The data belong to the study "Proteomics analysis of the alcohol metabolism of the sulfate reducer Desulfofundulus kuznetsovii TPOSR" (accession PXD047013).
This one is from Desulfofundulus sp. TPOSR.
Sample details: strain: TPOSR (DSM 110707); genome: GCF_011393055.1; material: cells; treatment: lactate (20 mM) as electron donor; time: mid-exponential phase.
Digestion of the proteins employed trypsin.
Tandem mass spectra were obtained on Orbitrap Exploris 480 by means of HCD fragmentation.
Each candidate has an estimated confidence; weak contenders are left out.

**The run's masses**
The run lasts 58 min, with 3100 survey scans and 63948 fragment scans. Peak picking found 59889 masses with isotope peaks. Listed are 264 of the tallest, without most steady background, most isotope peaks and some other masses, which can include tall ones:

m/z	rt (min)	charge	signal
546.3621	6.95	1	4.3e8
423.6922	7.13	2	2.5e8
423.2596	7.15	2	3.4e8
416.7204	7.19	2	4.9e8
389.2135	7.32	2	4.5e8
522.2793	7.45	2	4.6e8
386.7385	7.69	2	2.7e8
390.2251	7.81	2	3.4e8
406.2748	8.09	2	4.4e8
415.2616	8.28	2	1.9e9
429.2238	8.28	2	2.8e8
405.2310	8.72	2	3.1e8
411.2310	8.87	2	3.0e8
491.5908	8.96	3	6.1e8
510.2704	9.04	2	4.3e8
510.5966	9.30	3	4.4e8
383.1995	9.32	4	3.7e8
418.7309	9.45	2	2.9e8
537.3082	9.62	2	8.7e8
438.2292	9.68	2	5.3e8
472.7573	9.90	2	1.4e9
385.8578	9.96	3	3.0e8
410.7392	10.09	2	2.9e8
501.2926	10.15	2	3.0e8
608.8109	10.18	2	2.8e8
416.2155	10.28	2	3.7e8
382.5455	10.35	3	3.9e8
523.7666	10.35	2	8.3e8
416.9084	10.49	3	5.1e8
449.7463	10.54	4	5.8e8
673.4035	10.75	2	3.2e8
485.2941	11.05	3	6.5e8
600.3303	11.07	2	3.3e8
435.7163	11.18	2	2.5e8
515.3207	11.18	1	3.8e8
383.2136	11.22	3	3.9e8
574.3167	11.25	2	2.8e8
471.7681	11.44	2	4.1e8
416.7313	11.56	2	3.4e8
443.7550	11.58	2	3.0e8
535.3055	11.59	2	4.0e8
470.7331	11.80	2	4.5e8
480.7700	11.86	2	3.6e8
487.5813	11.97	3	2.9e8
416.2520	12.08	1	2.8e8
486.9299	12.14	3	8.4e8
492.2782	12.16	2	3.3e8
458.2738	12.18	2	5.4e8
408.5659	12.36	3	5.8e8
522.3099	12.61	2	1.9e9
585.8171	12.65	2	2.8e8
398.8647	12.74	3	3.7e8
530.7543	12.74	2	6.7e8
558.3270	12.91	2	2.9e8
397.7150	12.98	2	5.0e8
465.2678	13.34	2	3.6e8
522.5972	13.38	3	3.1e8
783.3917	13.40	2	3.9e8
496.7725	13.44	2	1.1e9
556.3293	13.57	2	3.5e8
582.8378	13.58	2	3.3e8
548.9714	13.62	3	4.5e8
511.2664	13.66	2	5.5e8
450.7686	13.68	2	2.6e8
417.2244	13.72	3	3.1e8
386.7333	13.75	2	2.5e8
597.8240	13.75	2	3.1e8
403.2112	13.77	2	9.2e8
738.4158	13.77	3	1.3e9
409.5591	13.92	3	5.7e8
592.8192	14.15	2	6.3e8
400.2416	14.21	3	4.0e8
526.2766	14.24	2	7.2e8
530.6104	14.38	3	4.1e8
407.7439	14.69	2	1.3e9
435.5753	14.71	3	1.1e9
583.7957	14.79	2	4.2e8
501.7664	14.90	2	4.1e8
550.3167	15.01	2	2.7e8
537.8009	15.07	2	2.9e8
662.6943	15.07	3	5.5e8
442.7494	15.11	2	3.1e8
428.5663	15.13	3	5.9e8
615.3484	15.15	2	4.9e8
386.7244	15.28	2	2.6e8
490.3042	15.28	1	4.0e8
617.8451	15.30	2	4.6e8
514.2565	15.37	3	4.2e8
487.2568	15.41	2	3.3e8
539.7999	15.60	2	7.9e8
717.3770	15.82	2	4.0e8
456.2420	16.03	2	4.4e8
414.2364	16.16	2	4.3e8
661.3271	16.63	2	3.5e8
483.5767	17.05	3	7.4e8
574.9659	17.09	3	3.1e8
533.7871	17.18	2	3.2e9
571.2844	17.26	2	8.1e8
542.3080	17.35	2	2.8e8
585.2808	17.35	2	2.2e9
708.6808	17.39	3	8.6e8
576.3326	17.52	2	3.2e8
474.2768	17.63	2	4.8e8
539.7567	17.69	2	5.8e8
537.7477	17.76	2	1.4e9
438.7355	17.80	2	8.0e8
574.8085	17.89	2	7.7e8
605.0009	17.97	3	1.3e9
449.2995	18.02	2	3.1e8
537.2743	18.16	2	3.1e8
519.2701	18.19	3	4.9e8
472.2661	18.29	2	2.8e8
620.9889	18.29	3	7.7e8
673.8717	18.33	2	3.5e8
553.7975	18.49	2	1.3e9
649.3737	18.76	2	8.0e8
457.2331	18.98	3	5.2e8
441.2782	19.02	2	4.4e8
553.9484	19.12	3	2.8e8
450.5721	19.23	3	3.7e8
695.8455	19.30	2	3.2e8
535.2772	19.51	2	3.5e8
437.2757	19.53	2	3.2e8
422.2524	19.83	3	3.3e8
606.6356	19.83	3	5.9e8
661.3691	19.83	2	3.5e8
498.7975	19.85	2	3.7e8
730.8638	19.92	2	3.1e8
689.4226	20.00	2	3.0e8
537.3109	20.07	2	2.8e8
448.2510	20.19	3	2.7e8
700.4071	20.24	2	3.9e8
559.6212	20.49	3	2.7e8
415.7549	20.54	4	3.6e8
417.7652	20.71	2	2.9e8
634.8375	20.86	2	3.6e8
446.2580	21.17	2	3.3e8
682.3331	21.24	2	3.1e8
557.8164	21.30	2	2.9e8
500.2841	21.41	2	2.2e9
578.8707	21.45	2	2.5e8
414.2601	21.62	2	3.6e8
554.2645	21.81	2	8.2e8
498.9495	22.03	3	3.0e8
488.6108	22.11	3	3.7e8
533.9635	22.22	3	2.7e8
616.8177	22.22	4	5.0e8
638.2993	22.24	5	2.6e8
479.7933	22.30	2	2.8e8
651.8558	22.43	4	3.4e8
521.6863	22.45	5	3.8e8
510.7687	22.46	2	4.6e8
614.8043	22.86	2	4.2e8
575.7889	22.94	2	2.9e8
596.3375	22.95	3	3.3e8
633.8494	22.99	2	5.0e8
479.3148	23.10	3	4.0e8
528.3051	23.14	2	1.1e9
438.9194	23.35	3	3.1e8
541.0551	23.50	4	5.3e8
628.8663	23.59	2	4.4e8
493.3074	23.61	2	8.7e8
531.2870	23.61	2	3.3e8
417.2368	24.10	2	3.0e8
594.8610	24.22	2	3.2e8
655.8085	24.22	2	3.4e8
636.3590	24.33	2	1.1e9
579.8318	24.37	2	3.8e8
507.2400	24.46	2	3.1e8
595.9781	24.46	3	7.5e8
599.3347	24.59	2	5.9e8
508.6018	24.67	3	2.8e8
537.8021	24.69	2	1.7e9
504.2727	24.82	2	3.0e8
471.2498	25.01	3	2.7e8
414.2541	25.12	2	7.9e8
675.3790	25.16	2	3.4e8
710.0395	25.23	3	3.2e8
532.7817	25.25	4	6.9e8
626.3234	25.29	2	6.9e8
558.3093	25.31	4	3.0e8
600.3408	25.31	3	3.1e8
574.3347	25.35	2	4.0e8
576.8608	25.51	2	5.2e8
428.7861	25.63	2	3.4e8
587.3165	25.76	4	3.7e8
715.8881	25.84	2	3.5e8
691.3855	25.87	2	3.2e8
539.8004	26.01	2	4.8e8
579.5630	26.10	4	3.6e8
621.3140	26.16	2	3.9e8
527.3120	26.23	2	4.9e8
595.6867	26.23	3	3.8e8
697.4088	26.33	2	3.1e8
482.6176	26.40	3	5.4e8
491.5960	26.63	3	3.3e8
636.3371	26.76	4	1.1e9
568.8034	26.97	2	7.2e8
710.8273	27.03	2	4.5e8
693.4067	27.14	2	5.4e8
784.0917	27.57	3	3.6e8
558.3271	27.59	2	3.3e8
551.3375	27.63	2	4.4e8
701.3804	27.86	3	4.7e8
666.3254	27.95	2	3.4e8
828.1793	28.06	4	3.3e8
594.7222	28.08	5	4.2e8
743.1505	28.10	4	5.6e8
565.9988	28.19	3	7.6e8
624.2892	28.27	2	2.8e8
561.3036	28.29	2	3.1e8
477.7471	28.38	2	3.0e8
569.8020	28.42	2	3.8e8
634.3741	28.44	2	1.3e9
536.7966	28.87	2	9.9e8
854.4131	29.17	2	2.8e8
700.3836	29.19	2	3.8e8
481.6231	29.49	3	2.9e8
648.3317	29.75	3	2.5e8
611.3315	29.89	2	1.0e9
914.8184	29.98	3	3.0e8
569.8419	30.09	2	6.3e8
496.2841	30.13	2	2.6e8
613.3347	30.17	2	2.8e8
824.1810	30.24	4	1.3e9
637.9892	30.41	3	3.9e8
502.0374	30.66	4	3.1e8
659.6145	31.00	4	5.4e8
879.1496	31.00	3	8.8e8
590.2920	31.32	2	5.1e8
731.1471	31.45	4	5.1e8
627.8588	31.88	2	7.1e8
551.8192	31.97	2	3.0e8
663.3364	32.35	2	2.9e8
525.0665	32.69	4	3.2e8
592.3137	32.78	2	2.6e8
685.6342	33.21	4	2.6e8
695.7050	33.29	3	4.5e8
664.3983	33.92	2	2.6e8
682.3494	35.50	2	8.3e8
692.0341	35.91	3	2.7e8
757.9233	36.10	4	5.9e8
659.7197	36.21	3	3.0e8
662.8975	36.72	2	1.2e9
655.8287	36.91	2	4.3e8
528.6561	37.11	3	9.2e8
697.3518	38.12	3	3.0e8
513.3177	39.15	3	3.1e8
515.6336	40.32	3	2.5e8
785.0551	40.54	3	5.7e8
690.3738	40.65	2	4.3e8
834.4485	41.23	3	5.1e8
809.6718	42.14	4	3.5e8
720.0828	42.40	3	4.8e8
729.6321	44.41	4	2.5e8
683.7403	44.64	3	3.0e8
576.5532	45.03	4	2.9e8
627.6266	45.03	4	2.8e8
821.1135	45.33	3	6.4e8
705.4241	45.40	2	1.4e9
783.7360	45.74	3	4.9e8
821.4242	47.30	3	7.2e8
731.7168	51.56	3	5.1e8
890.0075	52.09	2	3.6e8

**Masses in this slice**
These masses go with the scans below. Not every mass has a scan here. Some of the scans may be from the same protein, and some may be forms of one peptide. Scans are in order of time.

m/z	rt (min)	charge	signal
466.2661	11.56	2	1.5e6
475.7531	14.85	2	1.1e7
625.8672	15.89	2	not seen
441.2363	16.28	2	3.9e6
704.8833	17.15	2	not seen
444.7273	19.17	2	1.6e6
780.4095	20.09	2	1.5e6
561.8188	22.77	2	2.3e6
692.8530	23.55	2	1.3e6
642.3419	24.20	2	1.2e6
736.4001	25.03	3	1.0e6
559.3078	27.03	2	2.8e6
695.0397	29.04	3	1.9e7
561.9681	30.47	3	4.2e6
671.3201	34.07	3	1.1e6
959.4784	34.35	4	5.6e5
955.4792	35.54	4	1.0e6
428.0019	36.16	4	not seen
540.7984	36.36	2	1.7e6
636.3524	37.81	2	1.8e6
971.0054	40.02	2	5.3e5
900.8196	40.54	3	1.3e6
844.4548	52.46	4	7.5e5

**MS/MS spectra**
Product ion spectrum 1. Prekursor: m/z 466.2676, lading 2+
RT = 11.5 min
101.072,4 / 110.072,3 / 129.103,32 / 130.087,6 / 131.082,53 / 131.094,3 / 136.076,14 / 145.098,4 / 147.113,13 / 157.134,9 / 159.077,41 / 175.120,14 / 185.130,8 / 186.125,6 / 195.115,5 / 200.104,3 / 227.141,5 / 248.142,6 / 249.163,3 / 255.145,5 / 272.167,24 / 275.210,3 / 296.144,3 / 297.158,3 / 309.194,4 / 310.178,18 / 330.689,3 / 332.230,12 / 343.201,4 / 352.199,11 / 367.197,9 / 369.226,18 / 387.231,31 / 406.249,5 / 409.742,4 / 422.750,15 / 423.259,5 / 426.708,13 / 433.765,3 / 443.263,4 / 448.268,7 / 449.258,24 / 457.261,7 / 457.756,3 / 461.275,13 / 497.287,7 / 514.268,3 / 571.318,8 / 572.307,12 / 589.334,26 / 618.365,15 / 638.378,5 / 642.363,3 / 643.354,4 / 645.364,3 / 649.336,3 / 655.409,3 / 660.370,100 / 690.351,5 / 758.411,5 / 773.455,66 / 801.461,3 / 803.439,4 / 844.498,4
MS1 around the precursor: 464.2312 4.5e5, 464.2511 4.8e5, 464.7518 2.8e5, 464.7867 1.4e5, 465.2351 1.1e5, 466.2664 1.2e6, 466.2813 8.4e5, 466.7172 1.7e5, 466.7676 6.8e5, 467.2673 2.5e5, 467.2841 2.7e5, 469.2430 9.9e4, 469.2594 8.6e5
Ion assignments: 147.113 (y1 +K); 275.210 (y2 +K); 332.230 (y3 +G); 461.275 (y4 +E); 589.334 (y5 +Q); 660.370 (y6 +A); 330.689 (y6^2); 773.455 (y7 +L); 387.231 (y7^2); 844.498 (y8 +A); 422.750 (y8^2); 159.077 (b2 +SA); 343.201 (b4 +LA); 129.103 (y1-H2O); 130.087 (y1-NH3); 443.263 (y4-H2O); 571.318 (y5-H2O); 572.307 (y5-NH3); 642.363 (y6-H2O); 131.082 (a2); 457.261 (p-H2O^2); 457.756 (p-NH3^2); 157.134 (int(AL-CO)); 185.130 (int(AL)); 186.125 (int(GK)); 200.104 (int(AQ)); 101.072 (imm Q)
Likeliest peptide: SALAQEGKK
Certainty: 0.99
Source protein: Tryptophan synthase alpha chain (trpA, A0A1M6HGU6, Desulfofundulus thermosubterraneus)

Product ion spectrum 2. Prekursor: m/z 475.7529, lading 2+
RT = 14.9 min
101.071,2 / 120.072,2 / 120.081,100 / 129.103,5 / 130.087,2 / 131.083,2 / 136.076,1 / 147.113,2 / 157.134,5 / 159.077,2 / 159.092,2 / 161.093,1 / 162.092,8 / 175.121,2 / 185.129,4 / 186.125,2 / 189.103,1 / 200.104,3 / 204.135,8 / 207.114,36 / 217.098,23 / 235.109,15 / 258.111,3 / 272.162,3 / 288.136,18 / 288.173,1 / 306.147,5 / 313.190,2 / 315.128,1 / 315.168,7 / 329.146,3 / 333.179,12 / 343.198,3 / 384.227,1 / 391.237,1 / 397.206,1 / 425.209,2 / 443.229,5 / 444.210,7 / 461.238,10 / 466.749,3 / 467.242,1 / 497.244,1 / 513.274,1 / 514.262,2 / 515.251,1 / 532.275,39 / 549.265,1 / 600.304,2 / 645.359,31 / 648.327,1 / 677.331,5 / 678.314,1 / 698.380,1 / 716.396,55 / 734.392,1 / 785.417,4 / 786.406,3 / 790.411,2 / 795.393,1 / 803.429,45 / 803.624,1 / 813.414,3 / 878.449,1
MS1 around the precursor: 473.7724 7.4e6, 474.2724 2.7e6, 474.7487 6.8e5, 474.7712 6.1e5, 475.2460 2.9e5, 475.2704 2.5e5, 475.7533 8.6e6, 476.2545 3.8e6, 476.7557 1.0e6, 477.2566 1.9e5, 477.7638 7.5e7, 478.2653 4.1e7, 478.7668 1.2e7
Ion assignments: 147.113 (y1 +K); 204.135 (y2 +G); 333.179 (y3 +E); 461.238 (y4 +Q); 532.275 (y5 +A); 645.359 (y6 +L); 716.396 (y7 +A); 803.429 (y8 +S); 235.109 (b2 +FS); 306.147 (b3 +A); 129.103 (y1-H2O); 130.087 (y1-NH3); 186.125 (y2-H2O); 315.168 (y3-H2O); 443.229 (y4-H2O); 444.210 (y4-NH3); 514.262 (y5-H2O); 515.251 (y5-NH3); 698.380 (y7-H2O); 785.417 (y8-H2O); 786.406 (y8-NH3); 217.098 (b2-H2O); 288.136 (b3-H2O); 207.114 (a2); 466.749 (p-H2O^2); 467.242 (p-NH3^2); 131.083 (int(SA-CO)); 157.134 (int(AL-CO)); 159.077 (int(SA)); 185.129 (int(AL)); 200.104 (int(AQ)); 258.111 (int(QE)); 272.162 (int(SAL)); 313.190 (int(LAQ)); 329.146 (int(AQE)); 343.198 (int(SALA)); 384.227 (int(ALAQ)); 101.071 (imm Q); 120.081 (imm F)
Likeliest peptide: FSALAQEGK
Certainty: 0.99
Source protein: Tryptophan synthase alpha chain (trpA, A0A1M6HGU6, Desulfofundulus thermosubterraneus)

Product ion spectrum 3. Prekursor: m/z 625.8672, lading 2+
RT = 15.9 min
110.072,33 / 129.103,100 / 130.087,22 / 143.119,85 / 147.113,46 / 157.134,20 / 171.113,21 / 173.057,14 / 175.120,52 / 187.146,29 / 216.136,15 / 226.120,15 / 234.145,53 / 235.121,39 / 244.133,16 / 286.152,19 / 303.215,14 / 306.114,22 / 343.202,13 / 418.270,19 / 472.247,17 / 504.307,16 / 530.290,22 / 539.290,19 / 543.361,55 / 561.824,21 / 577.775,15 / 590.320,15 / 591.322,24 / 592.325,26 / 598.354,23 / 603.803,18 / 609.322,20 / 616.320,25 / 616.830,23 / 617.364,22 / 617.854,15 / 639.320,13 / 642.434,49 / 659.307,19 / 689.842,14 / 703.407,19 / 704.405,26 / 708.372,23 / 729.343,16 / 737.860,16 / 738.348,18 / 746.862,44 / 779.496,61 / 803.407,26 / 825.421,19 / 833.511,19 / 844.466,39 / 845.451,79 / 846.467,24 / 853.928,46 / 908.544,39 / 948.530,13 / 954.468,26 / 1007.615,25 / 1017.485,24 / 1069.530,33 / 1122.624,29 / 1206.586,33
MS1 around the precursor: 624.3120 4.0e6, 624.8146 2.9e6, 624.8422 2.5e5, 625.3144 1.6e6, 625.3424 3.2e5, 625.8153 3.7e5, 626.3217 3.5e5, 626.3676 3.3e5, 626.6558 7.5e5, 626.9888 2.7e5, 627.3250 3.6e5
Ion assignments: 175.120 (y1 +R); 543.361 (y5); 642.434 (y6 +V); 779.496 (y7 +H); 908.544 (y8 +E); 1007.615 (y9 +V); 504.307 (y9^2); 1122.624 (y10 +D); 561.824 (y10^2); 244.133 (b2 +KD); 343.202 (b3 +V); 472.247 (b4 +E); 708.372 (b6 +HV); 226.120 (b2-H2O); 530.290 (b10-NH3^2); 216.136 (a2); 617.364 (p-NH3^2); 110.072 (imm H)
Likeliest peptide: KDVEHVALLAR
Certainty: 0.99
Source protein: Aspartyl/glutamyl-tRNA(Asn/Gln) amidotransferase subunit C (gatC, A0A1M6IU07, Desulfofundulus thermosubterraneus)

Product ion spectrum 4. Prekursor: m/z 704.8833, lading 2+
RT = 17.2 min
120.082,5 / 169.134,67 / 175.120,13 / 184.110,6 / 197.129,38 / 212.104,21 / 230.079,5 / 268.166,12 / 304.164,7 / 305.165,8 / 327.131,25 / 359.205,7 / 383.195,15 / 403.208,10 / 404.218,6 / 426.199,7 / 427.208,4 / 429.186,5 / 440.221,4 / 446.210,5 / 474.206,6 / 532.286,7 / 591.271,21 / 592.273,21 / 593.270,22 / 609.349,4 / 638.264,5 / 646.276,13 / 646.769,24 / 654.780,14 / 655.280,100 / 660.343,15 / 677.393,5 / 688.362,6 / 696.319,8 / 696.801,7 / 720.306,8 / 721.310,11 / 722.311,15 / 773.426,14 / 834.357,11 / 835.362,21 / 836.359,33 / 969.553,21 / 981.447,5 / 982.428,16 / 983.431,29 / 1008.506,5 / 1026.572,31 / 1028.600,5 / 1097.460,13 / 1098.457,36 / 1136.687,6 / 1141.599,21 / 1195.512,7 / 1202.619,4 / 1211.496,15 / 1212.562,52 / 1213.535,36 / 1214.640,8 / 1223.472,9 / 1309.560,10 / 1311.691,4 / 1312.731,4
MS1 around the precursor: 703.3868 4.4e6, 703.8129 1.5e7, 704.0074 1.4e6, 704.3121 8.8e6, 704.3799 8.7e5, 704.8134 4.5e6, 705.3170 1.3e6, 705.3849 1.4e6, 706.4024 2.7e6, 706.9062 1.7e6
Ion assignments: 175.120 (y1 +R); 532.286 (y5); 660.343 (y6 +Q); 773.426 (y7 +I); 969.553 (y9 +PV); 1026.572 (y10 +G); 1141.599 (y11 +D); 1311.691 (y13 +VA); 197.129 (b2 +PV); 268.166 (b3 +A); 383.195 (b4 +D); 440.221 (b5 +G); 169.134 (a2)
Likeliest peptide: PVADGPVIQQASAR
Certainty: 0.99
Source protein: Tryptophan synthase alpha chain (trpA, A0A1M6HGU6, Desulfofundulus thermosubterraneus)

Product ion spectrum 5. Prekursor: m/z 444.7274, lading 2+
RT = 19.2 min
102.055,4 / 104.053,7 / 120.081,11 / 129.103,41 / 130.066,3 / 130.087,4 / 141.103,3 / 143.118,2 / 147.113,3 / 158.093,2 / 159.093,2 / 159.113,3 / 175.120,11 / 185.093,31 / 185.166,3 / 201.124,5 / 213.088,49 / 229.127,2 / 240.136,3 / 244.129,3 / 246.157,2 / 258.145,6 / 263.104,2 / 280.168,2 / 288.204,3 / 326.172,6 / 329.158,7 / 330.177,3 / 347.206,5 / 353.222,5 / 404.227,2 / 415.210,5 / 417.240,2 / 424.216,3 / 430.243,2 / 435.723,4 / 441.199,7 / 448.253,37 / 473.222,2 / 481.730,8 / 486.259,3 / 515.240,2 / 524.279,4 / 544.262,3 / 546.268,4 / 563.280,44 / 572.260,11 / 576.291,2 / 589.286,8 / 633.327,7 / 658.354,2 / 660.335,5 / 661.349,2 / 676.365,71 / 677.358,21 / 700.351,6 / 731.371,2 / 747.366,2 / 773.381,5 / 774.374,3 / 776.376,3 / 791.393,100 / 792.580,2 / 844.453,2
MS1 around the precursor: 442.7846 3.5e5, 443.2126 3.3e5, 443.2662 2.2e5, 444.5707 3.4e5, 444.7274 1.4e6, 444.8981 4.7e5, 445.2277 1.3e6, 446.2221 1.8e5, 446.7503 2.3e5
Ion assignments: 175.120 (y1 +R); 246.157 (y2 +A); 347.206 (y3 +T); 448.253 (y4 +T); 563.280 (y5 +D); 676.365 (y6 +L); 791.393 (y7 +D); 213.088 (b2 +PD); 326.172 (b3 +L); 441.199 (b4 +D); 158.093 (y1-NH3); 330.177 (y3-NH3); 430.243 (y4-H2O); 658.354 (y6-H2O); 773.381 (y7-H2O); 185.093 (a2); 435.723 (p-H2O^2)
Likeliest peptide: PDLDTTAR
Certainty: 0.99
Source protein: Tryptophan synthase alpha chain (trpA, A0A1M6HGU6, Desulfofundulus thermosubterraneus)

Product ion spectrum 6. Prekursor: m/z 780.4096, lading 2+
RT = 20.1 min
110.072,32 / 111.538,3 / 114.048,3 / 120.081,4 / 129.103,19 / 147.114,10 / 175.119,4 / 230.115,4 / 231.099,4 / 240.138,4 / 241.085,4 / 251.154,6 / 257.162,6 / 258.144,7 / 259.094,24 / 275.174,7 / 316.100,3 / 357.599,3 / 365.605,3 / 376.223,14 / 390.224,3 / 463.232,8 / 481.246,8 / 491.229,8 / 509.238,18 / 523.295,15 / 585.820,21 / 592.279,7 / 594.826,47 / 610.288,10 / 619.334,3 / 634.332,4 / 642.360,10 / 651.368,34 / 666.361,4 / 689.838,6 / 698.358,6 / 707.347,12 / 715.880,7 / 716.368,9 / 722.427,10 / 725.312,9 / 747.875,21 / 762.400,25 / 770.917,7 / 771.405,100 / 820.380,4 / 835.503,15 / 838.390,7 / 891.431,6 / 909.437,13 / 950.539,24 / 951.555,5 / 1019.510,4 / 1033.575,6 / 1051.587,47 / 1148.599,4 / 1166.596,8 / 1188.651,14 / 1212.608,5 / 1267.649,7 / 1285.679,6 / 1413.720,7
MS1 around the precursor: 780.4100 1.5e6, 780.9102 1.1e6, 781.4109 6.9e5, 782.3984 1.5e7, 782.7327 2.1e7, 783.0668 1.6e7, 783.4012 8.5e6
Ion assignments: 147.114 (y1 +K); 275.174 (y2 +Q); 376.223 (y3 +T); 523.295 (y4 +F); 722.427 (y6 +AK); 835.503 (y7 +L); 950.539 (y8 +D); 1051.587 (y9 +T); 1188.651 (y10 +H); 594.826 (y10^2); 651.368 (y11^2 +I); 715.880 (y12^2 +E); 259.094 (b2 +EE); 509.238 (b4 +IH); 610.288 (b5 +T); 725.312 (b6 +D); 838.390 (b7 +L); 909.437 (b8 +A); 1413.720 (b12); 707.347 (b12^2); 129.103 (y1-H2O); 257.162 (y2-H2O); 258.144 (y2-NH3); 1033.575 (y9-H2O); 585.820 (y10-H2O^2); 642.360 (y11-H2O^2); 241.085 (b2-H2O); 491.229 (b4-H2O); 592.279 (b5-H2O); 820.380 (b7-H2O); 891.431 (b8-H2O); 1019.510 (b9-H2O); 1166.596 (b10-H2O); 1267.649 (b11-H2O); 634.332 (b11-H2O^2); 698.358 (b12-H2O^2); 231.099 (a2); 481.246 (a4); 771.405 (p-H2O^2); 230.115 (int(TQ)); 251.154 (int(IH)); 110.072 (imm H); 120.081 (imm F)
Likeliest peptide: EEIHTDLAKFTQK
Certainty: 0.99
Source protein: Tryptophan synthase alpha chain (trpA, A0A1M6HGU6, Desulfofundulus thermosubterraneus)

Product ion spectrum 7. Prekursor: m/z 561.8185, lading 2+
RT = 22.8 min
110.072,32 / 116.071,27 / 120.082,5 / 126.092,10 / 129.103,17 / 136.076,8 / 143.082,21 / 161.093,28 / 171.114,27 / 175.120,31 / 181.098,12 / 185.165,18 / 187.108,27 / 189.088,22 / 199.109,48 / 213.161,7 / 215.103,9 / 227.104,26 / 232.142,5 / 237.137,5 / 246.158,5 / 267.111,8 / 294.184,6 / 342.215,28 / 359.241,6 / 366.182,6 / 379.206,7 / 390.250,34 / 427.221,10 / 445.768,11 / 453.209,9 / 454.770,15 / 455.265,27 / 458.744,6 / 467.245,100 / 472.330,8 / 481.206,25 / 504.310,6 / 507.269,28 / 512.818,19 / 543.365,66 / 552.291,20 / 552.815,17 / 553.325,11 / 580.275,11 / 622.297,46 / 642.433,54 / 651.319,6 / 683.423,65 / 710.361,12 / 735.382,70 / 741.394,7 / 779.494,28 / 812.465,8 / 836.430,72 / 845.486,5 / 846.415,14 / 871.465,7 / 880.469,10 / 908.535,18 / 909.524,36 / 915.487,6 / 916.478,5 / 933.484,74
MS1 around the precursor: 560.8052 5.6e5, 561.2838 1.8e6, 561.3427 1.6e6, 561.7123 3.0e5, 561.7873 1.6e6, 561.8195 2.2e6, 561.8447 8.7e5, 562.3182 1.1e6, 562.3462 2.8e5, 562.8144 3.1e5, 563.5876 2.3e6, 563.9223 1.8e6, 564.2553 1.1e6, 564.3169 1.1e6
Relative to scan 3, this peptide measures about 128.10 Da lighter. The peaks in common include scan 3's y1, y5, y6, y7, y8 and y9^2. Moved by the same mass: scan 3's b3 to 215.103 (b2 here), b6 to 580.275 (b5 here).
Ion assignments: 175.120 (y1 +R); 246.158 (y2 +A); 359.241 (y3 +L); 472.330 (y4 +L); 543.365 (y5 +A); 642.433 (y6 +V); 779.494 (y7 +H); 390.250 (y7^2); 908.535 (y8 +E); 454.770 (y8^2); 504.310 (y9^2 +V); 215.103 (b2 +DV); 481.206 (b4 +EH); 580.275 (b5 +V); 651.319 (b6 +A); 342.215 (y3-NH3); 445.768 (y8-H2O^2); 187.108 (a2); 453.209 (a4); 552.815 (p-H2O^2); 366.182 (int(VEH)); 110.072 (imm H)
Likeliest peptide: DVEHVALLAR
Certainty: 0.99
Source protein: Aspartyl/glutamyl-tRNA(Asn/Gln) amidotransferase subunit C (gatC, A0A1M6IU07, Desulfofundulus thermosubterraneus)

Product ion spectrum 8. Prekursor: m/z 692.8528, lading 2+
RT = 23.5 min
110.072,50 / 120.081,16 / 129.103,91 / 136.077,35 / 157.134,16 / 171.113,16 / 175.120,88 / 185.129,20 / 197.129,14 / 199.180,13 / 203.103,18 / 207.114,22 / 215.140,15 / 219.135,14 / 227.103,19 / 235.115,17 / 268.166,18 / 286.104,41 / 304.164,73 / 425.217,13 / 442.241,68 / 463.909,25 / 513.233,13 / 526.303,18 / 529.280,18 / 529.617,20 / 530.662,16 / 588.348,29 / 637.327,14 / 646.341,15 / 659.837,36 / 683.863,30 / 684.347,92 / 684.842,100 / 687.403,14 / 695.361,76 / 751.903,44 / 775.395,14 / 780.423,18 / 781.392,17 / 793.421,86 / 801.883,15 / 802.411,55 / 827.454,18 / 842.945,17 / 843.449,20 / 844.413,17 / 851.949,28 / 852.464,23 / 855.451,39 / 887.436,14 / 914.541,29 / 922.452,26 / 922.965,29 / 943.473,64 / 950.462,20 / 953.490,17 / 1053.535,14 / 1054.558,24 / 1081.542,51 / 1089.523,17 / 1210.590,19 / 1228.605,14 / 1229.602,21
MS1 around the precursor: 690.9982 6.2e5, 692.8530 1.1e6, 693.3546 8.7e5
Ion assignments: nothing assigned
Likeliest peptide: none found

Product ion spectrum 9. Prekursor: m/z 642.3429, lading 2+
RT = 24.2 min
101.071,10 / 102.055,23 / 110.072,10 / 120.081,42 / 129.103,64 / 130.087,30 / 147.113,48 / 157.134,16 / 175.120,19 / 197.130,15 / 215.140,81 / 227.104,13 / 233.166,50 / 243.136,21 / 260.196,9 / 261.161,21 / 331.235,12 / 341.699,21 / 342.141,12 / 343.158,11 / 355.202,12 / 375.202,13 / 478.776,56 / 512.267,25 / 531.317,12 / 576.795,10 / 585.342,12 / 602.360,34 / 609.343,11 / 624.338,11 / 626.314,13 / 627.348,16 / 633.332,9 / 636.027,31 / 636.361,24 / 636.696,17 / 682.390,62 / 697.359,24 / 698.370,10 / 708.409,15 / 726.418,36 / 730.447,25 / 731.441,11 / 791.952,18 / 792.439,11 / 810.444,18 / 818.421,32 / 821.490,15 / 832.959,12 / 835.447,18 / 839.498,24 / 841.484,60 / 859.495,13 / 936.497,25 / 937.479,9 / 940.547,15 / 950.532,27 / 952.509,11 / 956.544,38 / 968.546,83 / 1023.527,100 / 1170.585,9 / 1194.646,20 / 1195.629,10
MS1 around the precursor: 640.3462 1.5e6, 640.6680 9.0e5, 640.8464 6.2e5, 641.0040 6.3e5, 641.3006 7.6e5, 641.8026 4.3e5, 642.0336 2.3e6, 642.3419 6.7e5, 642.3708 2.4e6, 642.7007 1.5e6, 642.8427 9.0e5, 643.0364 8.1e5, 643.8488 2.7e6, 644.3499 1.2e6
Ion assignments: 175.120 (y1 +R); 835.447 (y7); 936.497 (y8 +T); 1023.527 (y9 +S); 512.267 (y9^2); 1170.585 (y10 +F); 261.161 (b2 +LF); 818.421 (y7-NH3); 576.795 (y10-H2O^2); 233.166 (a2); 633.332 (p-H2O^2); 102.055 (imm E); 110.072 (imm H); 120.081 (imm F)
Likeliest peptide: LFSTHPPISER
Certainty: 0.90
Source protein: Protease HtpX homolog (htpX, A0A6N7ITC0, Desulfofundulus thermobenzoicus)
Probably co-isolated: EIVERVLEPEKAAEAIK (3+), giving 147.113 (y1); 243.136 (b2); 260.196 (y2); 331.235 (y3); 531.317 (y5); 627.348 (b5); 726.418 (b6); 730.447 (y7); 839.498 (b7); 859.495 (y8); 956.544 (y9); 968.546 (b8); 1194.646 (b10)

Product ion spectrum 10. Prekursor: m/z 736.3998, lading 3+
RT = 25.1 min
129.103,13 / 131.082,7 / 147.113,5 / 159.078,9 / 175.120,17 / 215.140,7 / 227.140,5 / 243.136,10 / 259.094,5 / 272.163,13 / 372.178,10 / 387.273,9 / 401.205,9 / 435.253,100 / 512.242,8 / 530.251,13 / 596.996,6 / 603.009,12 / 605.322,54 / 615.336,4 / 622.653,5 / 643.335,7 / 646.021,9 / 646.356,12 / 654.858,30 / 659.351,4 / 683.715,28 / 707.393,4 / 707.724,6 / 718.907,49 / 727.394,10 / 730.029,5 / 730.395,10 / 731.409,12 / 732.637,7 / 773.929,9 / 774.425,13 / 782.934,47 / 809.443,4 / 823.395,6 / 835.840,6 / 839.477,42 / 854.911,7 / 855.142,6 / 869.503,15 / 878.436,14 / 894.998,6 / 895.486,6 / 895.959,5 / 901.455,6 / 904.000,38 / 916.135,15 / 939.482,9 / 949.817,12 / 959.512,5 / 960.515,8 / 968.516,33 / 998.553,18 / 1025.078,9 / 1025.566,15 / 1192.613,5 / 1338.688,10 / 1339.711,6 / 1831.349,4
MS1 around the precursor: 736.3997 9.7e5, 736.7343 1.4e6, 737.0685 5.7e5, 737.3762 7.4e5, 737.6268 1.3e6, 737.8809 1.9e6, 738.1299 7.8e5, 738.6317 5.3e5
Ion assignments: 175.120 (y1 +R); 387.273 (y3 +VL); 869.503 (y7); 435.253 (y7^2); 605.322 (y10^2 +PQD); 654.858 (y11^2 +V); 718.907 (y12^2 +K); 782.934 (y13^2 +Q); 839.477 (y14^2 +L); 904.000 (y15^2 +E); 968.516 (y16^2 +E); 646.021 (y16^3); 1025.078 (y17^2 +L); 683.715 (y17^3); 707.393 (y18^3 +A); 159.078 (b2 +SA); 272.163 (b3 +L); 401.205 (b4 +E); 530.251 (b5 +E); 643.335 (b6 +L); 998.553 (b9 +QKV); 1338.688 (b12 +PQD); 243.136 (y4-NH3^2); 1192.613 (y10-NH3); 773.929 (y13-H2O^2); 774.425 (y13-NH3^2); 894.998 (y15-H2O^2); 895.486 (y15-NH3^2); 959.512 (y16-H2O^2); 512.242 (b5-H2O); 131.082 (a2); 615.336 (a6); 730.395 (p-H2O^3); 259.094 (int(EE)); 372.178 (int(LEE)); 646.356 (y16^3 iso1); 707.724 (y18^3 iso1)
Likeliest peptide: SALEELQKVPQDPNRDVLR
Certainty: 0.99
Source protein: Predicted nucleotide-binding protein, sugar kinase/HSP70/actin superfamily (SAMN02745219_03171, A0A1M6LKE8, Desulfofundulus thermosubterraneus)

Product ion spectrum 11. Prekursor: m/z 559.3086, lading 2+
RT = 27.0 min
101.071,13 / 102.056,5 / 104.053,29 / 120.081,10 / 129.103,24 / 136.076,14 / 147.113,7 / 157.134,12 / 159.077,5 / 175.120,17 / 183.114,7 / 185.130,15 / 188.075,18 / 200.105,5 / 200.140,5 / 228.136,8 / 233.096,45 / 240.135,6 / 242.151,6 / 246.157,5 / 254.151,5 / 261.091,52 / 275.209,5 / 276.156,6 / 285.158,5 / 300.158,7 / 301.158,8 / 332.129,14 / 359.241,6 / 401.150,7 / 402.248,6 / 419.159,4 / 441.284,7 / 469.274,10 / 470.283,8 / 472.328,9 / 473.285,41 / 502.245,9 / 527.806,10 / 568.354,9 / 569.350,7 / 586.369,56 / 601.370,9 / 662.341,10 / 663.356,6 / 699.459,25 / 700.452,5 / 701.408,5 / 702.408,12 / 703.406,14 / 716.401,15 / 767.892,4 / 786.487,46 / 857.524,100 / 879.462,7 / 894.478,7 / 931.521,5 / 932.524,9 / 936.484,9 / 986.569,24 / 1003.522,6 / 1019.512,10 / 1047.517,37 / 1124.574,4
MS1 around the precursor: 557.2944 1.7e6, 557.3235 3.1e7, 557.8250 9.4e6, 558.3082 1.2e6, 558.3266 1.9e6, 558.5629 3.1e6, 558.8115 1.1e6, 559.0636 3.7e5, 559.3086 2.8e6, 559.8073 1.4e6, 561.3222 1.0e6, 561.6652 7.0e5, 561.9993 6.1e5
Ion assignments: 175.120 (y1 +R); 402.248 (y3 +QV); 473.285 (y4 +A); 586.369 (y5 +L); 699.459 (y6 +L); 786.487 (y7 +S); 857.524 (y8 +A); 986.569 (y9 +E); 261.091 (b2 +ME); 332.129 (b3 +A); 419.159 (b4 +S); 401.150 (b4-H2O); 233.096 (a2); 157.134 (int(LA-CO)); 159.077 (int(AS)); 185.130 (int(LA)); 200.105 (int(AQ)); 200.140 (int(QV-CO)); 228.136 (int(QV)); 101.071 (imm Q); 102.056 (imm E); 104.053 (imm M)
Likeliest peptide: MEASLLAQVR
Certainty: 0.99
Source protein: Large ribosomal subunit protein bL25 (rplY, A0A1M6CVA3, Desulfofundulus thermosubterraneus)

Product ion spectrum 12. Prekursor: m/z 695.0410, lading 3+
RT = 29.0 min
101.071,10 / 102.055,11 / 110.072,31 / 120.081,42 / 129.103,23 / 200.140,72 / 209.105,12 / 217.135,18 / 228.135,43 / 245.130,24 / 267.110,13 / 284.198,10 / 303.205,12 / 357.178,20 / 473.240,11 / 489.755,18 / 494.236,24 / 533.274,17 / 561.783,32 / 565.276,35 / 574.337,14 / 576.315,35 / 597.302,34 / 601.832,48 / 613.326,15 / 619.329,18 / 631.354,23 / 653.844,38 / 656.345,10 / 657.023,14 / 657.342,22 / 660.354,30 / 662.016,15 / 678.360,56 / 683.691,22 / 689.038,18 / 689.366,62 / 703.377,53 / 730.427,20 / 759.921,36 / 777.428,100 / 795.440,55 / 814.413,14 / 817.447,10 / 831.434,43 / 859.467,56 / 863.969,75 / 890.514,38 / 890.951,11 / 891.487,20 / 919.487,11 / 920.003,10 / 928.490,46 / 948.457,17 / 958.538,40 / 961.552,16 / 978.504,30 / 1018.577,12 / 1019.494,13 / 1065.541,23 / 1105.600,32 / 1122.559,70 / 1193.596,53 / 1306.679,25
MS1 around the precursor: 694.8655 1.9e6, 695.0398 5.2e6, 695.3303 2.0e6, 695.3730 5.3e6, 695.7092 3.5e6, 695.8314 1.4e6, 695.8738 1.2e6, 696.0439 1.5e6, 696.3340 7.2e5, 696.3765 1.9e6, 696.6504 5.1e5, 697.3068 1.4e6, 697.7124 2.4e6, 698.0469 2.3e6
Ion assignments: 303.205 (y3 +KGV); 574.337 (y5 +RD); 703.377 (y6 +E); 831.434 (y7 +Q); 978.504 (y8 +F); 489.755 (y8^2); 1065.541 (y9 +S); 533.274 (y9^2); 1122.559 (y10 +G); 561.783 (y10^2); 1193.596 (y11 +A); 597.302 (y11^2); 1306.679 (y12 +L); 653.844 (y12^2); 759.921 (y14^2 +LV); 795.440 (y15^2 +A); 863.969 (y16^2 +H); 576.315 (y16^3); 928.490 (y17^2 +E); 619.329 (y17^3); 657.023 (y18^3 +L); 228.135 (b2 +NL); 357.178 (b3 +E); 494.236 (b4 +H); 565.276 (b5 +A); 678.360 (b6 +L); 777.428 (b7 +V); 890.514 (b8 +L); 961.552 (b9 +A); 1018.577 (b10 +G); 1105.600 (b11 +S); 890.951 (b16^2); 814.413 (y7-NH3); 919.487 (y17-H2O^2); 660.354 (b6-H2O); 200.140 (a2); 689.038 (p-H2O^3); 689.366 (p-NH3^3); 209.105 (int(HA)); 267.110 (int(EH)); 284.198 (int(ALV)); 101.071 (imm Q); 102.055 (imm E); 110.072 (imm H); 120.081 (imm F)
Likeliest peptide: NLEHALVLAGSFQERDKGV
Certainty: 0.99
Source protein: RsbT antagonist protein RsbS (SAMN02745219_01310, A0A1M6EWL3, Desulfofundulus thermosubterraneus)

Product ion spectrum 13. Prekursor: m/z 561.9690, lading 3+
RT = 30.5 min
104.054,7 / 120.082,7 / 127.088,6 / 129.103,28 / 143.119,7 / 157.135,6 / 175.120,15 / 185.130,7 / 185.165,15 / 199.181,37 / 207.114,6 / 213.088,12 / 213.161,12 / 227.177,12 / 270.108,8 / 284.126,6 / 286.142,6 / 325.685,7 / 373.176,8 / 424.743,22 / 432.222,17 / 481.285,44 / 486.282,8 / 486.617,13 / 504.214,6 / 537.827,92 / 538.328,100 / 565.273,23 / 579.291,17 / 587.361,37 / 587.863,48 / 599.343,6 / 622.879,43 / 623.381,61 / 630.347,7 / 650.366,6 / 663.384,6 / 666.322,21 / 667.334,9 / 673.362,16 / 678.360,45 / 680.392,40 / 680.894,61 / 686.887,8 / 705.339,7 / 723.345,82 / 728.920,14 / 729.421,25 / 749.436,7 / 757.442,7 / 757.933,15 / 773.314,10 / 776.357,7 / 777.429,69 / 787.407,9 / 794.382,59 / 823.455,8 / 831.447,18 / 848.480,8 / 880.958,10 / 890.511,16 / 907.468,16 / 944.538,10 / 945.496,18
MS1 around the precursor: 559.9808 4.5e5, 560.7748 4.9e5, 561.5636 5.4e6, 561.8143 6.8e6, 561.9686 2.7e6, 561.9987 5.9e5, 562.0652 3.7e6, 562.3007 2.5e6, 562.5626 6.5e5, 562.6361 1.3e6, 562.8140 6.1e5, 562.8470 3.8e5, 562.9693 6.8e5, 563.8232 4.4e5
Against scan 12, the neutral mass is about 399.22 Da lighter. Recurring here: scan 12's b5, b6, b7 and b8. Moved by the same mass: that scan's y5 to 175.120 (y1 here), y7 to 432.222 (y3 here), y8 to 579.291 (y4 here), y9 to 666.322 (y5 here), y10 to 723.345 (y6 here).
Ion assignments: 175.120 (y1 +R); 432.222 (y3 +QE); 579.291 (y4 +F); 666.322 (y5 +S); 723.345 (y6 +G); 794.382 (y7 +A); 907.468 (y8 +L); 565.273 (b5); 678.360 (b6 +L); 777.429 (b7 +V); 890.511 (b8 +L); 705.339 (y6-H2O); 650.366 (a6); 749.436 (a7); 120.082 (imm F)
Likeliest peptide: NLEHALVLAGSFQER
Certainty: 0.99
Source protein: RsbT antagonist protein RsbS (SAMN02745219_01310, A0A1M6EWL3, Desulfofundulus thermosubterraneus)

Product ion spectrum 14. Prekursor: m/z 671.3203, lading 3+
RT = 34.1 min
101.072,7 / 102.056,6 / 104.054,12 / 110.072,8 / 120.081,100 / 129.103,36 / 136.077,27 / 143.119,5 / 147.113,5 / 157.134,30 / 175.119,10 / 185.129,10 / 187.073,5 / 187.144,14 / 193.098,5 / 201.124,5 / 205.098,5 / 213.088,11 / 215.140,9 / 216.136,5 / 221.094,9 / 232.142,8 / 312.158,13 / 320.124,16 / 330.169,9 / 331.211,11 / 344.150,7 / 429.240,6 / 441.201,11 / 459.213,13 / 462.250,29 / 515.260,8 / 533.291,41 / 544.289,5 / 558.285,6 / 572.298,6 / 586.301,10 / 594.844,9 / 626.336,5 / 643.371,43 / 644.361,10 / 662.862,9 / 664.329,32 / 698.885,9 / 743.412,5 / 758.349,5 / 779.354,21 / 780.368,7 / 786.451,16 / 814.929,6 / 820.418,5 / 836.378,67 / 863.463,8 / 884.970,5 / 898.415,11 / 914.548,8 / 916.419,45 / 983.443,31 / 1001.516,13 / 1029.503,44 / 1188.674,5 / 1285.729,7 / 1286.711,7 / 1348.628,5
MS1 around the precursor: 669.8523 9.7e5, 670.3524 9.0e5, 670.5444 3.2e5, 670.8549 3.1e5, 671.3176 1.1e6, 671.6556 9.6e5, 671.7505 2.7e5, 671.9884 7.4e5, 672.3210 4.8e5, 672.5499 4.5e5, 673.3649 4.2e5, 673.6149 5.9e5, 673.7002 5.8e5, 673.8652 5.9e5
Ion assignments: 175.119 (y1 +R); 232.142 (y2 +G); 331.211 (y3 +V); 462.250 (y4 +M); 533.291 (y5 +A); 664.329 (y6 +M); 779.354 (y7 +D); 836.378 (y8 +G); 983.443 (y9 +F); 215.140 (b2 +TI); 515.260 (b4 +YH); 586.301 (b5 +A); 758.349 (b7 +GD); 916.419 (b9 +TG); 1029.503 (b10 +L); 1348.628 (b13 +FGD); 898.415 (b9-H2O); 187.144 (a2); 205.098 (int(FG)); 320.124 (int(FGD)); 104.054 (imm M); 110.072 (imm H); 120.081 (imm F); 136.077 (imm Y)
Likeliest peptide: TIYHAGDTGLFGDMAMVGR
Certainty: 0.99
Source protein: UPF0173 metal-dependent hydrolase SAMN02745219_00930 (SAMN02745219_00930, A0A1M6DIU6, Desulfofundulus thermosubterraneus)

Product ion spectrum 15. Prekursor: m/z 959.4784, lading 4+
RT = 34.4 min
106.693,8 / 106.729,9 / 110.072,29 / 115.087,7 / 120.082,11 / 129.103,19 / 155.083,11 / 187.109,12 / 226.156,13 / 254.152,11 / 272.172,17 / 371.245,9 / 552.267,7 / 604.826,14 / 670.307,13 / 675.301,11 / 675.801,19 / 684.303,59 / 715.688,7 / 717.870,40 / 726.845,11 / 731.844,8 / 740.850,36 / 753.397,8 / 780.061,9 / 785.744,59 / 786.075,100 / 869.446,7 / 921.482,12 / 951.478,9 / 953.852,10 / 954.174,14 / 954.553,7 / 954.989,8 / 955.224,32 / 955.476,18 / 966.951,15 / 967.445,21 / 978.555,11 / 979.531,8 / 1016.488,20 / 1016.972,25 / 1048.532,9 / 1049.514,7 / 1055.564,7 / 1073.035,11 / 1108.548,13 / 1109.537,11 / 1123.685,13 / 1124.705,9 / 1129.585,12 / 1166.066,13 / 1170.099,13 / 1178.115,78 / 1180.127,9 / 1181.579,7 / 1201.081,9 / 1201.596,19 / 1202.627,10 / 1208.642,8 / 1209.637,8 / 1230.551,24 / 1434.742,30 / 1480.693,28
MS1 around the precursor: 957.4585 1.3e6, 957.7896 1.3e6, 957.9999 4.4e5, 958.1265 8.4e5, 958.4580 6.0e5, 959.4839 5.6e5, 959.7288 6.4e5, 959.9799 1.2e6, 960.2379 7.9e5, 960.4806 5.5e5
Ion assignments: 272.172 (y2 +PR); 371.245 (y3 +V); 978.555 (y8); 1208.642 (y10 +TE); 604.826 (y10^2); 1434.742 (y12 +PE); 717.870 (y12^2); 753.397 (y13^2 +A); 1129.585 (y20^2); 1178.115 (y21^2 +P); 785.744 (y21^3); 1230.551 (b10); 684.303 (b11^2 +H); 1480.693 (b12 +L); 740.850 (b12^2); 966.951 (b16^2); 1016.488 (b17^2 +V); 1073.035 (b18^2 +L); 715.688 (b18^3); 1108.548 (b19^2 +A); 1201.081 (b21^2 +NA); 675.301 (b11-H2O^2); 675.801 (b11-NH3^2); 731.844 (b12-H2O^2); 954.989 (p-H2O^4); 955.224 (p-NH3^4); 552.267 (int(PPEEV)); 110.072 (imm H); 120.082 (imm F); 786.075 (y21^3 iso1); 955.476 (p-NH3^4 iso1); 967.445 (b16^2 iso1); 1209.637 (y10 iso1)
Likeliest peptide: NVW(ox)REDEVGEHLPPEEVLANAPETEGQFFKVPR
Certainty: 0.35
Source protein: Aspartyl/glutamyl-tRNA(Asn/Gln) amidotransferase subunit C (gatC, A0A1M6IU07, Desulfofundulus thermosubterraneus), if the peptide is right

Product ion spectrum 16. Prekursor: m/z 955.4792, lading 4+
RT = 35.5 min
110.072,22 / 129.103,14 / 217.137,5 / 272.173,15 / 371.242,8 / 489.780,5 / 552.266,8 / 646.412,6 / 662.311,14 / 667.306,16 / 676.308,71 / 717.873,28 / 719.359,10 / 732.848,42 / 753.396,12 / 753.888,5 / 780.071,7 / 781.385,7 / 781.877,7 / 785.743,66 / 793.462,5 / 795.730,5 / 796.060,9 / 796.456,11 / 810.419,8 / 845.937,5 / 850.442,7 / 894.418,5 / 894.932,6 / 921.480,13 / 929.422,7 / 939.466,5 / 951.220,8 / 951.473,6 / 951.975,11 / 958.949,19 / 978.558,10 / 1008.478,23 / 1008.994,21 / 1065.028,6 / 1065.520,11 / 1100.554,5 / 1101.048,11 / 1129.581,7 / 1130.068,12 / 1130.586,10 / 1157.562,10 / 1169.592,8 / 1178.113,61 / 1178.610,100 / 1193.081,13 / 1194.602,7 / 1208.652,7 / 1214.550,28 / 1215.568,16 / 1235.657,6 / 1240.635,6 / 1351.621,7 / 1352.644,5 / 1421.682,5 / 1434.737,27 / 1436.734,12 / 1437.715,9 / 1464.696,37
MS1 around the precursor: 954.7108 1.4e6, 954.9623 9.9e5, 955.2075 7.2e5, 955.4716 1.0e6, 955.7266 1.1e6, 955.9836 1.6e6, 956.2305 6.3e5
Ion assignments: 272.173 (y2 +PR); 371.242 (y3 +V); 646.412 (y5 +FK); 793.462 (y6 +F); 978.558 (y8 +GQ); 489.780 (y8^2); 1208.652 (y10 +TE); 1434.737 (y12 +PE); 717.873 (y12^2); 753.396 (y13^2 +A); 810.419 (y14^2 +N); 845.937 (y15^2 +A); 1129.581 (y20^2); 1178.113 (y21^2 +P); 785.743 (y21^3); 929.422 (b7); 1214.550 (b10 +VGE); 1351.621 (b11 +H); 676.308 (b11^2); 1464.696 (b12 +L); 732.848 (b12^2); 781.385 (b13^2 +P); 894.418 (b15^2 +PE); 958.949 (b16^2 +E); 1008.478 (b17^2 +V); 1065.028 (b18^2 +L); 1100.554 (b19^2 +A); 1157.562 (b20^2 +N); 1193.081 (b21^2 +A); 795.730 (b21^3); 1169.592 (y21-NH3^2); 1436.734 (y26-H2O^2); 667.306 (b11-H2O^2); 951.220 (p-NH3^4); 552.266 (int(PPEEV)); 110.072 (imm H); 796.060 (b21^3 iso1); 951.473 (p-NH3^4 iso1); 1101.048 (b19^2 iso1); 1178.610 (y21^2 iso1)
Likeliest peptide: NVWREDEVGEHLPPEEVLANAPETEGQFFKVPR
Certainty: 0.99
Source protein: Aspartyl/glutamyl-tRNA(Asn/Gln) amidotransferase subunit C (gatC, A0A1M6IU07, Desulfofundulus thermosubterraneus)

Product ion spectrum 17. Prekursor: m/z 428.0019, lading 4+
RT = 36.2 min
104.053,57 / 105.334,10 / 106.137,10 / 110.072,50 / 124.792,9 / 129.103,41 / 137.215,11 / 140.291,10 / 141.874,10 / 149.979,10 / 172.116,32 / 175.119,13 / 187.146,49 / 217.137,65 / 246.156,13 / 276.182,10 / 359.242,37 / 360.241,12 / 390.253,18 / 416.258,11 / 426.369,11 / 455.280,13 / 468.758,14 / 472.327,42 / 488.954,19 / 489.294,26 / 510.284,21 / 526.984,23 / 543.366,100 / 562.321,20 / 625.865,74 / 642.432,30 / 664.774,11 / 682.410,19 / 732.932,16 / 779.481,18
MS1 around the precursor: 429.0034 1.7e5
Compared with scan 3, this peptide measures about 458.26 Da heavier. Recurring here: scan 3's y1, y5, y6 and y7.
Ion assignments: 175.119 (y1 +R); 246.156 (y2 +A); 359.242 (y3 +L); 472.327 (y4 +L); 543.366 (y5 +A); 642.432 (y6 +V); 779.481 (y7 +H); 390.253 (y7^2); 625.865 (y11^2); 682.410 (y12^2 +I); 455.280 (y12^3); 732.932 (y13^2 +T); 488.954 (y13^3); 217.137 (a2); 104.053 (imm M); 110.072 (imm H)
Likeliest peptide: MITIKDVEHVALLAR
Certainty: 0.99
Source protein: Aspartyl/glutamyl-tRNA(Asn/Gln) amidotransferase subunit C (gatC, A0A1M6IU07, Desulfofundulus thermosubterraneus)

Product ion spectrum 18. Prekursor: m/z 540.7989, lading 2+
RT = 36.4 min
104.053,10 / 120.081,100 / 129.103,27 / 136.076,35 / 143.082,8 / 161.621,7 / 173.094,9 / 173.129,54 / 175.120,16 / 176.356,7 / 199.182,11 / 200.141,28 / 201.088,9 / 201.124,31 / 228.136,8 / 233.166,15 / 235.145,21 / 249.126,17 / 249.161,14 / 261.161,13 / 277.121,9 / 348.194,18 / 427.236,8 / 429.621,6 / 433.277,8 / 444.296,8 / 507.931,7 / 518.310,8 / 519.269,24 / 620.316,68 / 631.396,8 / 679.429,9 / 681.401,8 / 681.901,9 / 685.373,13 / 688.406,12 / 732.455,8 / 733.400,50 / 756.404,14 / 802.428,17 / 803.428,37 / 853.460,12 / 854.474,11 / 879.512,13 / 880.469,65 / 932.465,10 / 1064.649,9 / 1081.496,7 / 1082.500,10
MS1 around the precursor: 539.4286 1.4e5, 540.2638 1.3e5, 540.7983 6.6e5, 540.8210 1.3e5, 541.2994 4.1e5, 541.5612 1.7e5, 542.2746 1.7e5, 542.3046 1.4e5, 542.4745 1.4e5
Ion assignments: 175.120 (y1 +R); 519.269 (y4 +GWT); 620.316 (y5 +T); 733.400 (y6 +L); 880.469 (y7 +F); 201.124 (b2 +SL); 348.194 (b3 +F); 173.129 (a2); 233.166 (int(LF-CO)); 261.161 (int(LF)); 120.081 (imm F)
Likeliest peptide: SLFLTGWTR
Certainty: 0.99
Source protein: Predicted nucleotide-binding protein, sugar kinase/HSP70/actin superfamily (SAMN02745219_03171, A0A1M6LKE8, Desulfofundulus thermosubterraneus)

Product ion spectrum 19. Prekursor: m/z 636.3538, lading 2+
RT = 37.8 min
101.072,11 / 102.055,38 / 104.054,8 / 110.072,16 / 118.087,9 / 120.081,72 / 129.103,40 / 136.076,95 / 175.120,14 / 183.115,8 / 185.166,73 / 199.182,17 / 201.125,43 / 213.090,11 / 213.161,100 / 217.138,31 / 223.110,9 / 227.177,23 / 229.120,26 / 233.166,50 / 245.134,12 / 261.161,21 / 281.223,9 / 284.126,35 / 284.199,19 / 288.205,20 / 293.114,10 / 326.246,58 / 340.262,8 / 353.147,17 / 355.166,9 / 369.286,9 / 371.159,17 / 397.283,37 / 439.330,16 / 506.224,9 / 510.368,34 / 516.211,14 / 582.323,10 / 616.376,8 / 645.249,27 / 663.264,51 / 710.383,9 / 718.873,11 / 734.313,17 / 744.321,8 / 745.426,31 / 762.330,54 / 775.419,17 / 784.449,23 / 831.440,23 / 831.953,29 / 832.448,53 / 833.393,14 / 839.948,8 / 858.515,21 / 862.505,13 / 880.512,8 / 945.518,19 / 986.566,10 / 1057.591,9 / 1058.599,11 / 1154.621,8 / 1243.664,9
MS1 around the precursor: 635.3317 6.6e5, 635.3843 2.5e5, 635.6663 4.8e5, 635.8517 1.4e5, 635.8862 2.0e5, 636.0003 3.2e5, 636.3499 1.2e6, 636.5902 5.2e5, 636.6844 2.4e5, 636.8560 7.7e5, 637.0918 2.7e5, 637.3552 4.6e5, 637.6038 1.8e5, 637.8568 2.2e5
Ion assignments: 118.087 (y1 +V); 229.120 (y2 +E(-h2o)); 762.330 (y7); 213.161 (b2 +VI); 326.246 (b3 +I); 439.330 (b4 +L); 510.368 (b5 +A); 880.512 (b9); 1154.621 (b11 +YE(-h2o)); 744.321 (y7-H2O); 862.505 (b9-H2O); 185.166 (a2); 284.126 (int(PGE)); 340.262 (int(IIL)); 355.166 (int(APGE)); 371.159 (int(PGES)); 102.055 (imm E); 136.076 (imm Y)
Likeliest peptide: VIILAPGESYE(-h2o)V
Certainty: 0.45
Lower-ranked matches: VIILAPGES(-h2o)YEV (confidence 0.20); VIILAPGE(-h2o)SYEV (confidence 0.15)
Source protein: UPF0173 metal-dependent hydrolase SAMN02745219_00930 (SAMN02745219_00930, A0A1M6DIU6, Desulfofundulus thermosubterraneus)

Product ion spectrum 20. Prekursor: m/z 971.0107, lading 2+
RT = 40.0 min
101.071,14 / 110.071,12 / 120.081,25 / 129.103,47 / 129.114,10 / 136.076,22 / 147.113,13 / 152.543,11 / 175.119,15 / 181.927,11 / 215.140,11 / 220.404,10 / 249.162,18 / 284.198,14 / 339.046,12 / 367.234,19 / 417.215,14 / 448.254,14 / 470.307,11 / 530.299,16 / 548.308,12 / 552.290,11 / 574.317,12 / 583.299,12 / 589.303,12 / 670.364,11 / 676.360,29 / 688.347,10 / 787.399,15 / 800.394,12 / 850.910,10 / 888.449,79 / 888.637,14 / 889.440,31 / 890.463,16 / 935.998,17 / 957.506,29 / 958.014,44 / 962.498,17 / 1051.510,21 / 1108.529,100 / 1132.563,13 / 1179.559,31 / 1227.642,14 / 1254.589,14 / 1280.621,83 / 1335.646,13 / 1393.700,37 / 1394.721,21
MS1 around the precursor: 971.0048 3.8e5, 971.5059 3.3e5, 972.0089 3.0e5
Against scan 5, this peptide measures about 1052.57 Da heavier. Shared peaks include that scan's y1, y4 and y6.
Ion assignments: 175.119 (y1 +R); 448.254 (y4 +TTA); 676.360 (y6 +LD); 888.449 (y8 +PD); 1051.510 (y9 +Y); 1108.529 (y10 +G); 1179.559 (y11 +A); 1280.621 (y12 +T); 1393.700 (y13 +I); 284.198 (b3 +GLI); 548.308 (b5 +TY); 688.347 (y13-H2O^2); 367.234 (b4-H2O); 530.299 (b5-H2O); 962.498 (p-NH3^2); 215.140 (int(IT)); 129.114 (imm R); 136.076 (imm Y)
Likeliest peptide: GLITYITAGYPDLDTTAR
Certainty: 0.99
Source protein: Tryptophan synthase alpha chain (trpA, A0A1M6HGU6, Desulfofundulus thermosubterraneus)

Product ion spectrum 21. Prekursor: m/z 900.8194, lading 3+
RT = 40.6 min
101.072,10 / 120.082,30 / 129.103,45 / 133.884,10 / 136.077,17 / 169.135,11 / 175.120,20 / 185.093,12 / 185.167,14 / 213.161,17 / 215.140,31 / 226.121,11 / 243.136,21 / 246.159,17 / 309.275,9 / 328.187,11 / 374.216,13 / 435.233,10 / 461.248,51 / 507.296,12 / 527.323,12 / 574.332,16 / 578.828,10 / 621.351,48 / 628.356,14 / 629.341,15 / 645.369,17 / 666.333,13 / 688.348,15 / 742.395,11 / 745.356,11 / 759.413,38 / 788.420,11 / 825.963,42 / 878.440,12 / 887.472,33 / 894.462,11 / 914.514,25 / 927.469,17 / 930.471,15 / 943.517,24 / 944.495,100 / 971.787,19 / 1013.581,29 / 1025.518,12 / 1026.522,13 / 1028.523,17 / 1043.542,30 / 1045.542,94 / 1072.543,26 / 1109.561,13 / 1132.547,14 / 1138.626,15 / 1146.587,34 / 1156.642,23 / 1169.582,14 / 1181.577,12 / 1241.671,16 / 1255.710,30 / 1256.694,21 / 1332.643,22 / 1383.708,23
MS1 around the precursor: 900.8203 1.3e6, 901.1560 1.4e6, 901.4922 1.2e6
Ion assignments: nothing assigned
Likeliest peptide: none found

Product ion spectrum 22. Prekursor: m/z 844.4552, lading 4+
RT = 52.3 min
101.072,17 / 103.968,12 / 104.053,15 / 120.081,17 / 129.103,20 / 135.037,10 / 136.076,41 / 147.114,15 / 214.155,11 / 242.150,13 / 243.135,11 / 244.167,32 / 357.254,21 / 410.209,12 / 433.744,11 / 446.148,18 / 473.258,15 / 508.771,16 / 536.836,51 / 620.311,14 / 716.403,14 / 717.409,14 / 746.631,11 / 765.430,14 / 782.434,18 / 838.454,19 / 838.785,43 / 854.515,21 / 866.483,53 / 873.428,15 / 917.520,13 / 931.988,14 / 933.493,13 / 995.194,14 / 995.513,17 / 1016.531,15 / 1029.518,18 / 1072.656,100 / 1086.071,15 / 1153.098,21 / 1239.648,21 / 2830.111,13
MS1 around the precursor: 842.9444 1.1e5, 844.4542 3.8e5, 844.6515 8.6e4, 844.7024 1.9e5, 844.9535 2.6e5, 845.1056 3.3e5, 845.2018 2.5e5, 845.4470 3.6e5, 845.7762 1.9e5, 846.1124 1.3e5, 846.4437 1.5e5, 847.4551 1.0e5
Ion assignments: 147.114 (y1 +K); 357.254 (y3 +PL); 1072.656 (y10); 536.836 (y10^2); 242.150 (b2 +QL); 782.434 (b7); 1016.531 (b9 +YA); 129.103 (y1-H2O); 410.209 (b4-NH3); 101.072 (a1); 214.155 (a2); 104.053 (imm M); 136.076 (imm Y)
Likeliest peptide: QLNAILEYAQMLNELNTDDIPPTAHVLPLK
Certainty: 0.60
Source protein: Aspartyl/glutamyl-tRNA(Asn/Gln) amidotransferase subunit C (gatC, A0A1M6IU07, Desulfofundulus thermosubterraneus), if the peptide is right

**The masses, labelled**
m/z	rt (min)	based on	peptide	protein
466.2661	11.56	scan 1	SALAQEGKK	trpA
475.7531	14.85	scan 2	FSALAQEGK	trpA
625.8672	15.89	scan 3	KDVEHVALLAR	gatC
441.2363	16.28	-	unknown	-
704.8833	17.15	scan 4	PVADGPVIQQASAR	trpA
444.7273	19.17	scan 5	PDLDTTAR	trpA
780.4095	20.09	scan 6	EEIHTDLAKFTQK	trpA
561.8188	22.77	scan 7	DVEHVALLAR	gatC
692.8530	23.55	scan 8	unknown	-
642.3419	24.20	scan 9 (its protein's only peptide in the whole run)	LFSTHPPISER	htpX (rests on one peptide)
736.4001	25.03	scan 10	SALEELQKVPQDPNRDVLR	Predicted nucleotide-binding protein, sugar kinase/HSP70/actin superfamily (A0A1M6LKE8)
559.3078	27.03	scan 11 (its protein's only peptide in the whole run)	MEASLLAQVR	rplY (rests on one peptide)
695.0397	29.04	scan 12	NLEHALVLAGSFQERDKGV	RsbT antagonist protein RsbS (A0A1M6EWL3)
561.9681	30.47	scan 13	NLEHALVLAGSFQER	RsbT antagonist protein RsbS (A0A1M6EWL3)
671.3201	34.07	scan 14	TIYHAGDTGLFGDMAMVGR	UPF0173 metal-dependent hydrolase SAMN02745219_00930 (A0A1M6DIU6)
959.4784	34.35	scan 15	NVW(ox)REDEVGEHLPPEEVLANAPETEGQFFKVPR (only a guess)	gatC, if the peptide is right
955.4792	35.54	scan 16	NVWREDEVGEHLPPEEVLANAPETEGQFFKVPR	gatC
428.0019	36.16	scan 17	MITIKDVEHVALLAR	gatC
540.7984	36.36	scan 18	SLFLTGWTR	Predicted nucleotide-binding protein, sugar kinase/HSP70/actin superfamily (A0A1M6LKE8)
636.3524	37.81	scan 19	VIILAPGESYE(-h2o)V (site uncertain)	UPF0173 metal-dependent hydrolase SAMN02745219_00930 (A0A1M6DIU6)
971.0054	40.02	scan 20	GLITYITAGYPDLDTTAR	trpA
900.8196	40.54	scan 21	unknown	-
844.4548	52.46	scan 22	QLNAILEYAQMLNELNTDDIPPTAHVLPLK (uncertain)	gatC, if the peptide is right

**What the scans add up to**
- Scans 1, 2, 4, 5, 6 and 20: 6 peptides of Tryptophan synthase alpha chain (trpA, A0A1M6HGU6, Desulfofundulus thermosubterraneus). These scans cover residues 10-37, 59-72 and 189-201 of its 269 residues.
- Scans 3, 7, 16 and 17: 4 peptides of Aspartyl/glutamyl-tRNA(Asn/Gln) amidotransferase subunit C (gatC, A0A1M6IU07, Desulfofundulus thermosubterraneus). These scans cover residues 1-15 and 59-91 of its 93 residues. Scans 15 and 22 may belong here too.
- Scans 10 and 18: 2 peptides of Predicted nucleotide-binding protein, sugar kinase/HSP70/actin superfamily (SAMN02745219_03171, A0A1M6LKE8, Desulfofundulus thermosubterraneus). These scans cover residues 192-210 and 243-251 of its 362 residues.
- Scans 12 and 13: 2 peptides of RsbT antagonist protein RsbS (SAMN02745219_01310, A0A1M6EWL3, Desulfofundulus thermosubterraneus). These scans cover residues 102-120 of its 120 residues.
- Scans 14 and 19: 2 peptides of UPF0173 metal-dependent hydrolase SAMN02745219_00930 (SAMN02745219_00930, A0A1M6DIU6, Desulfofundulus thermosubterraneus). These scans cover residues 134-152 and 216-227 of its 227 residues.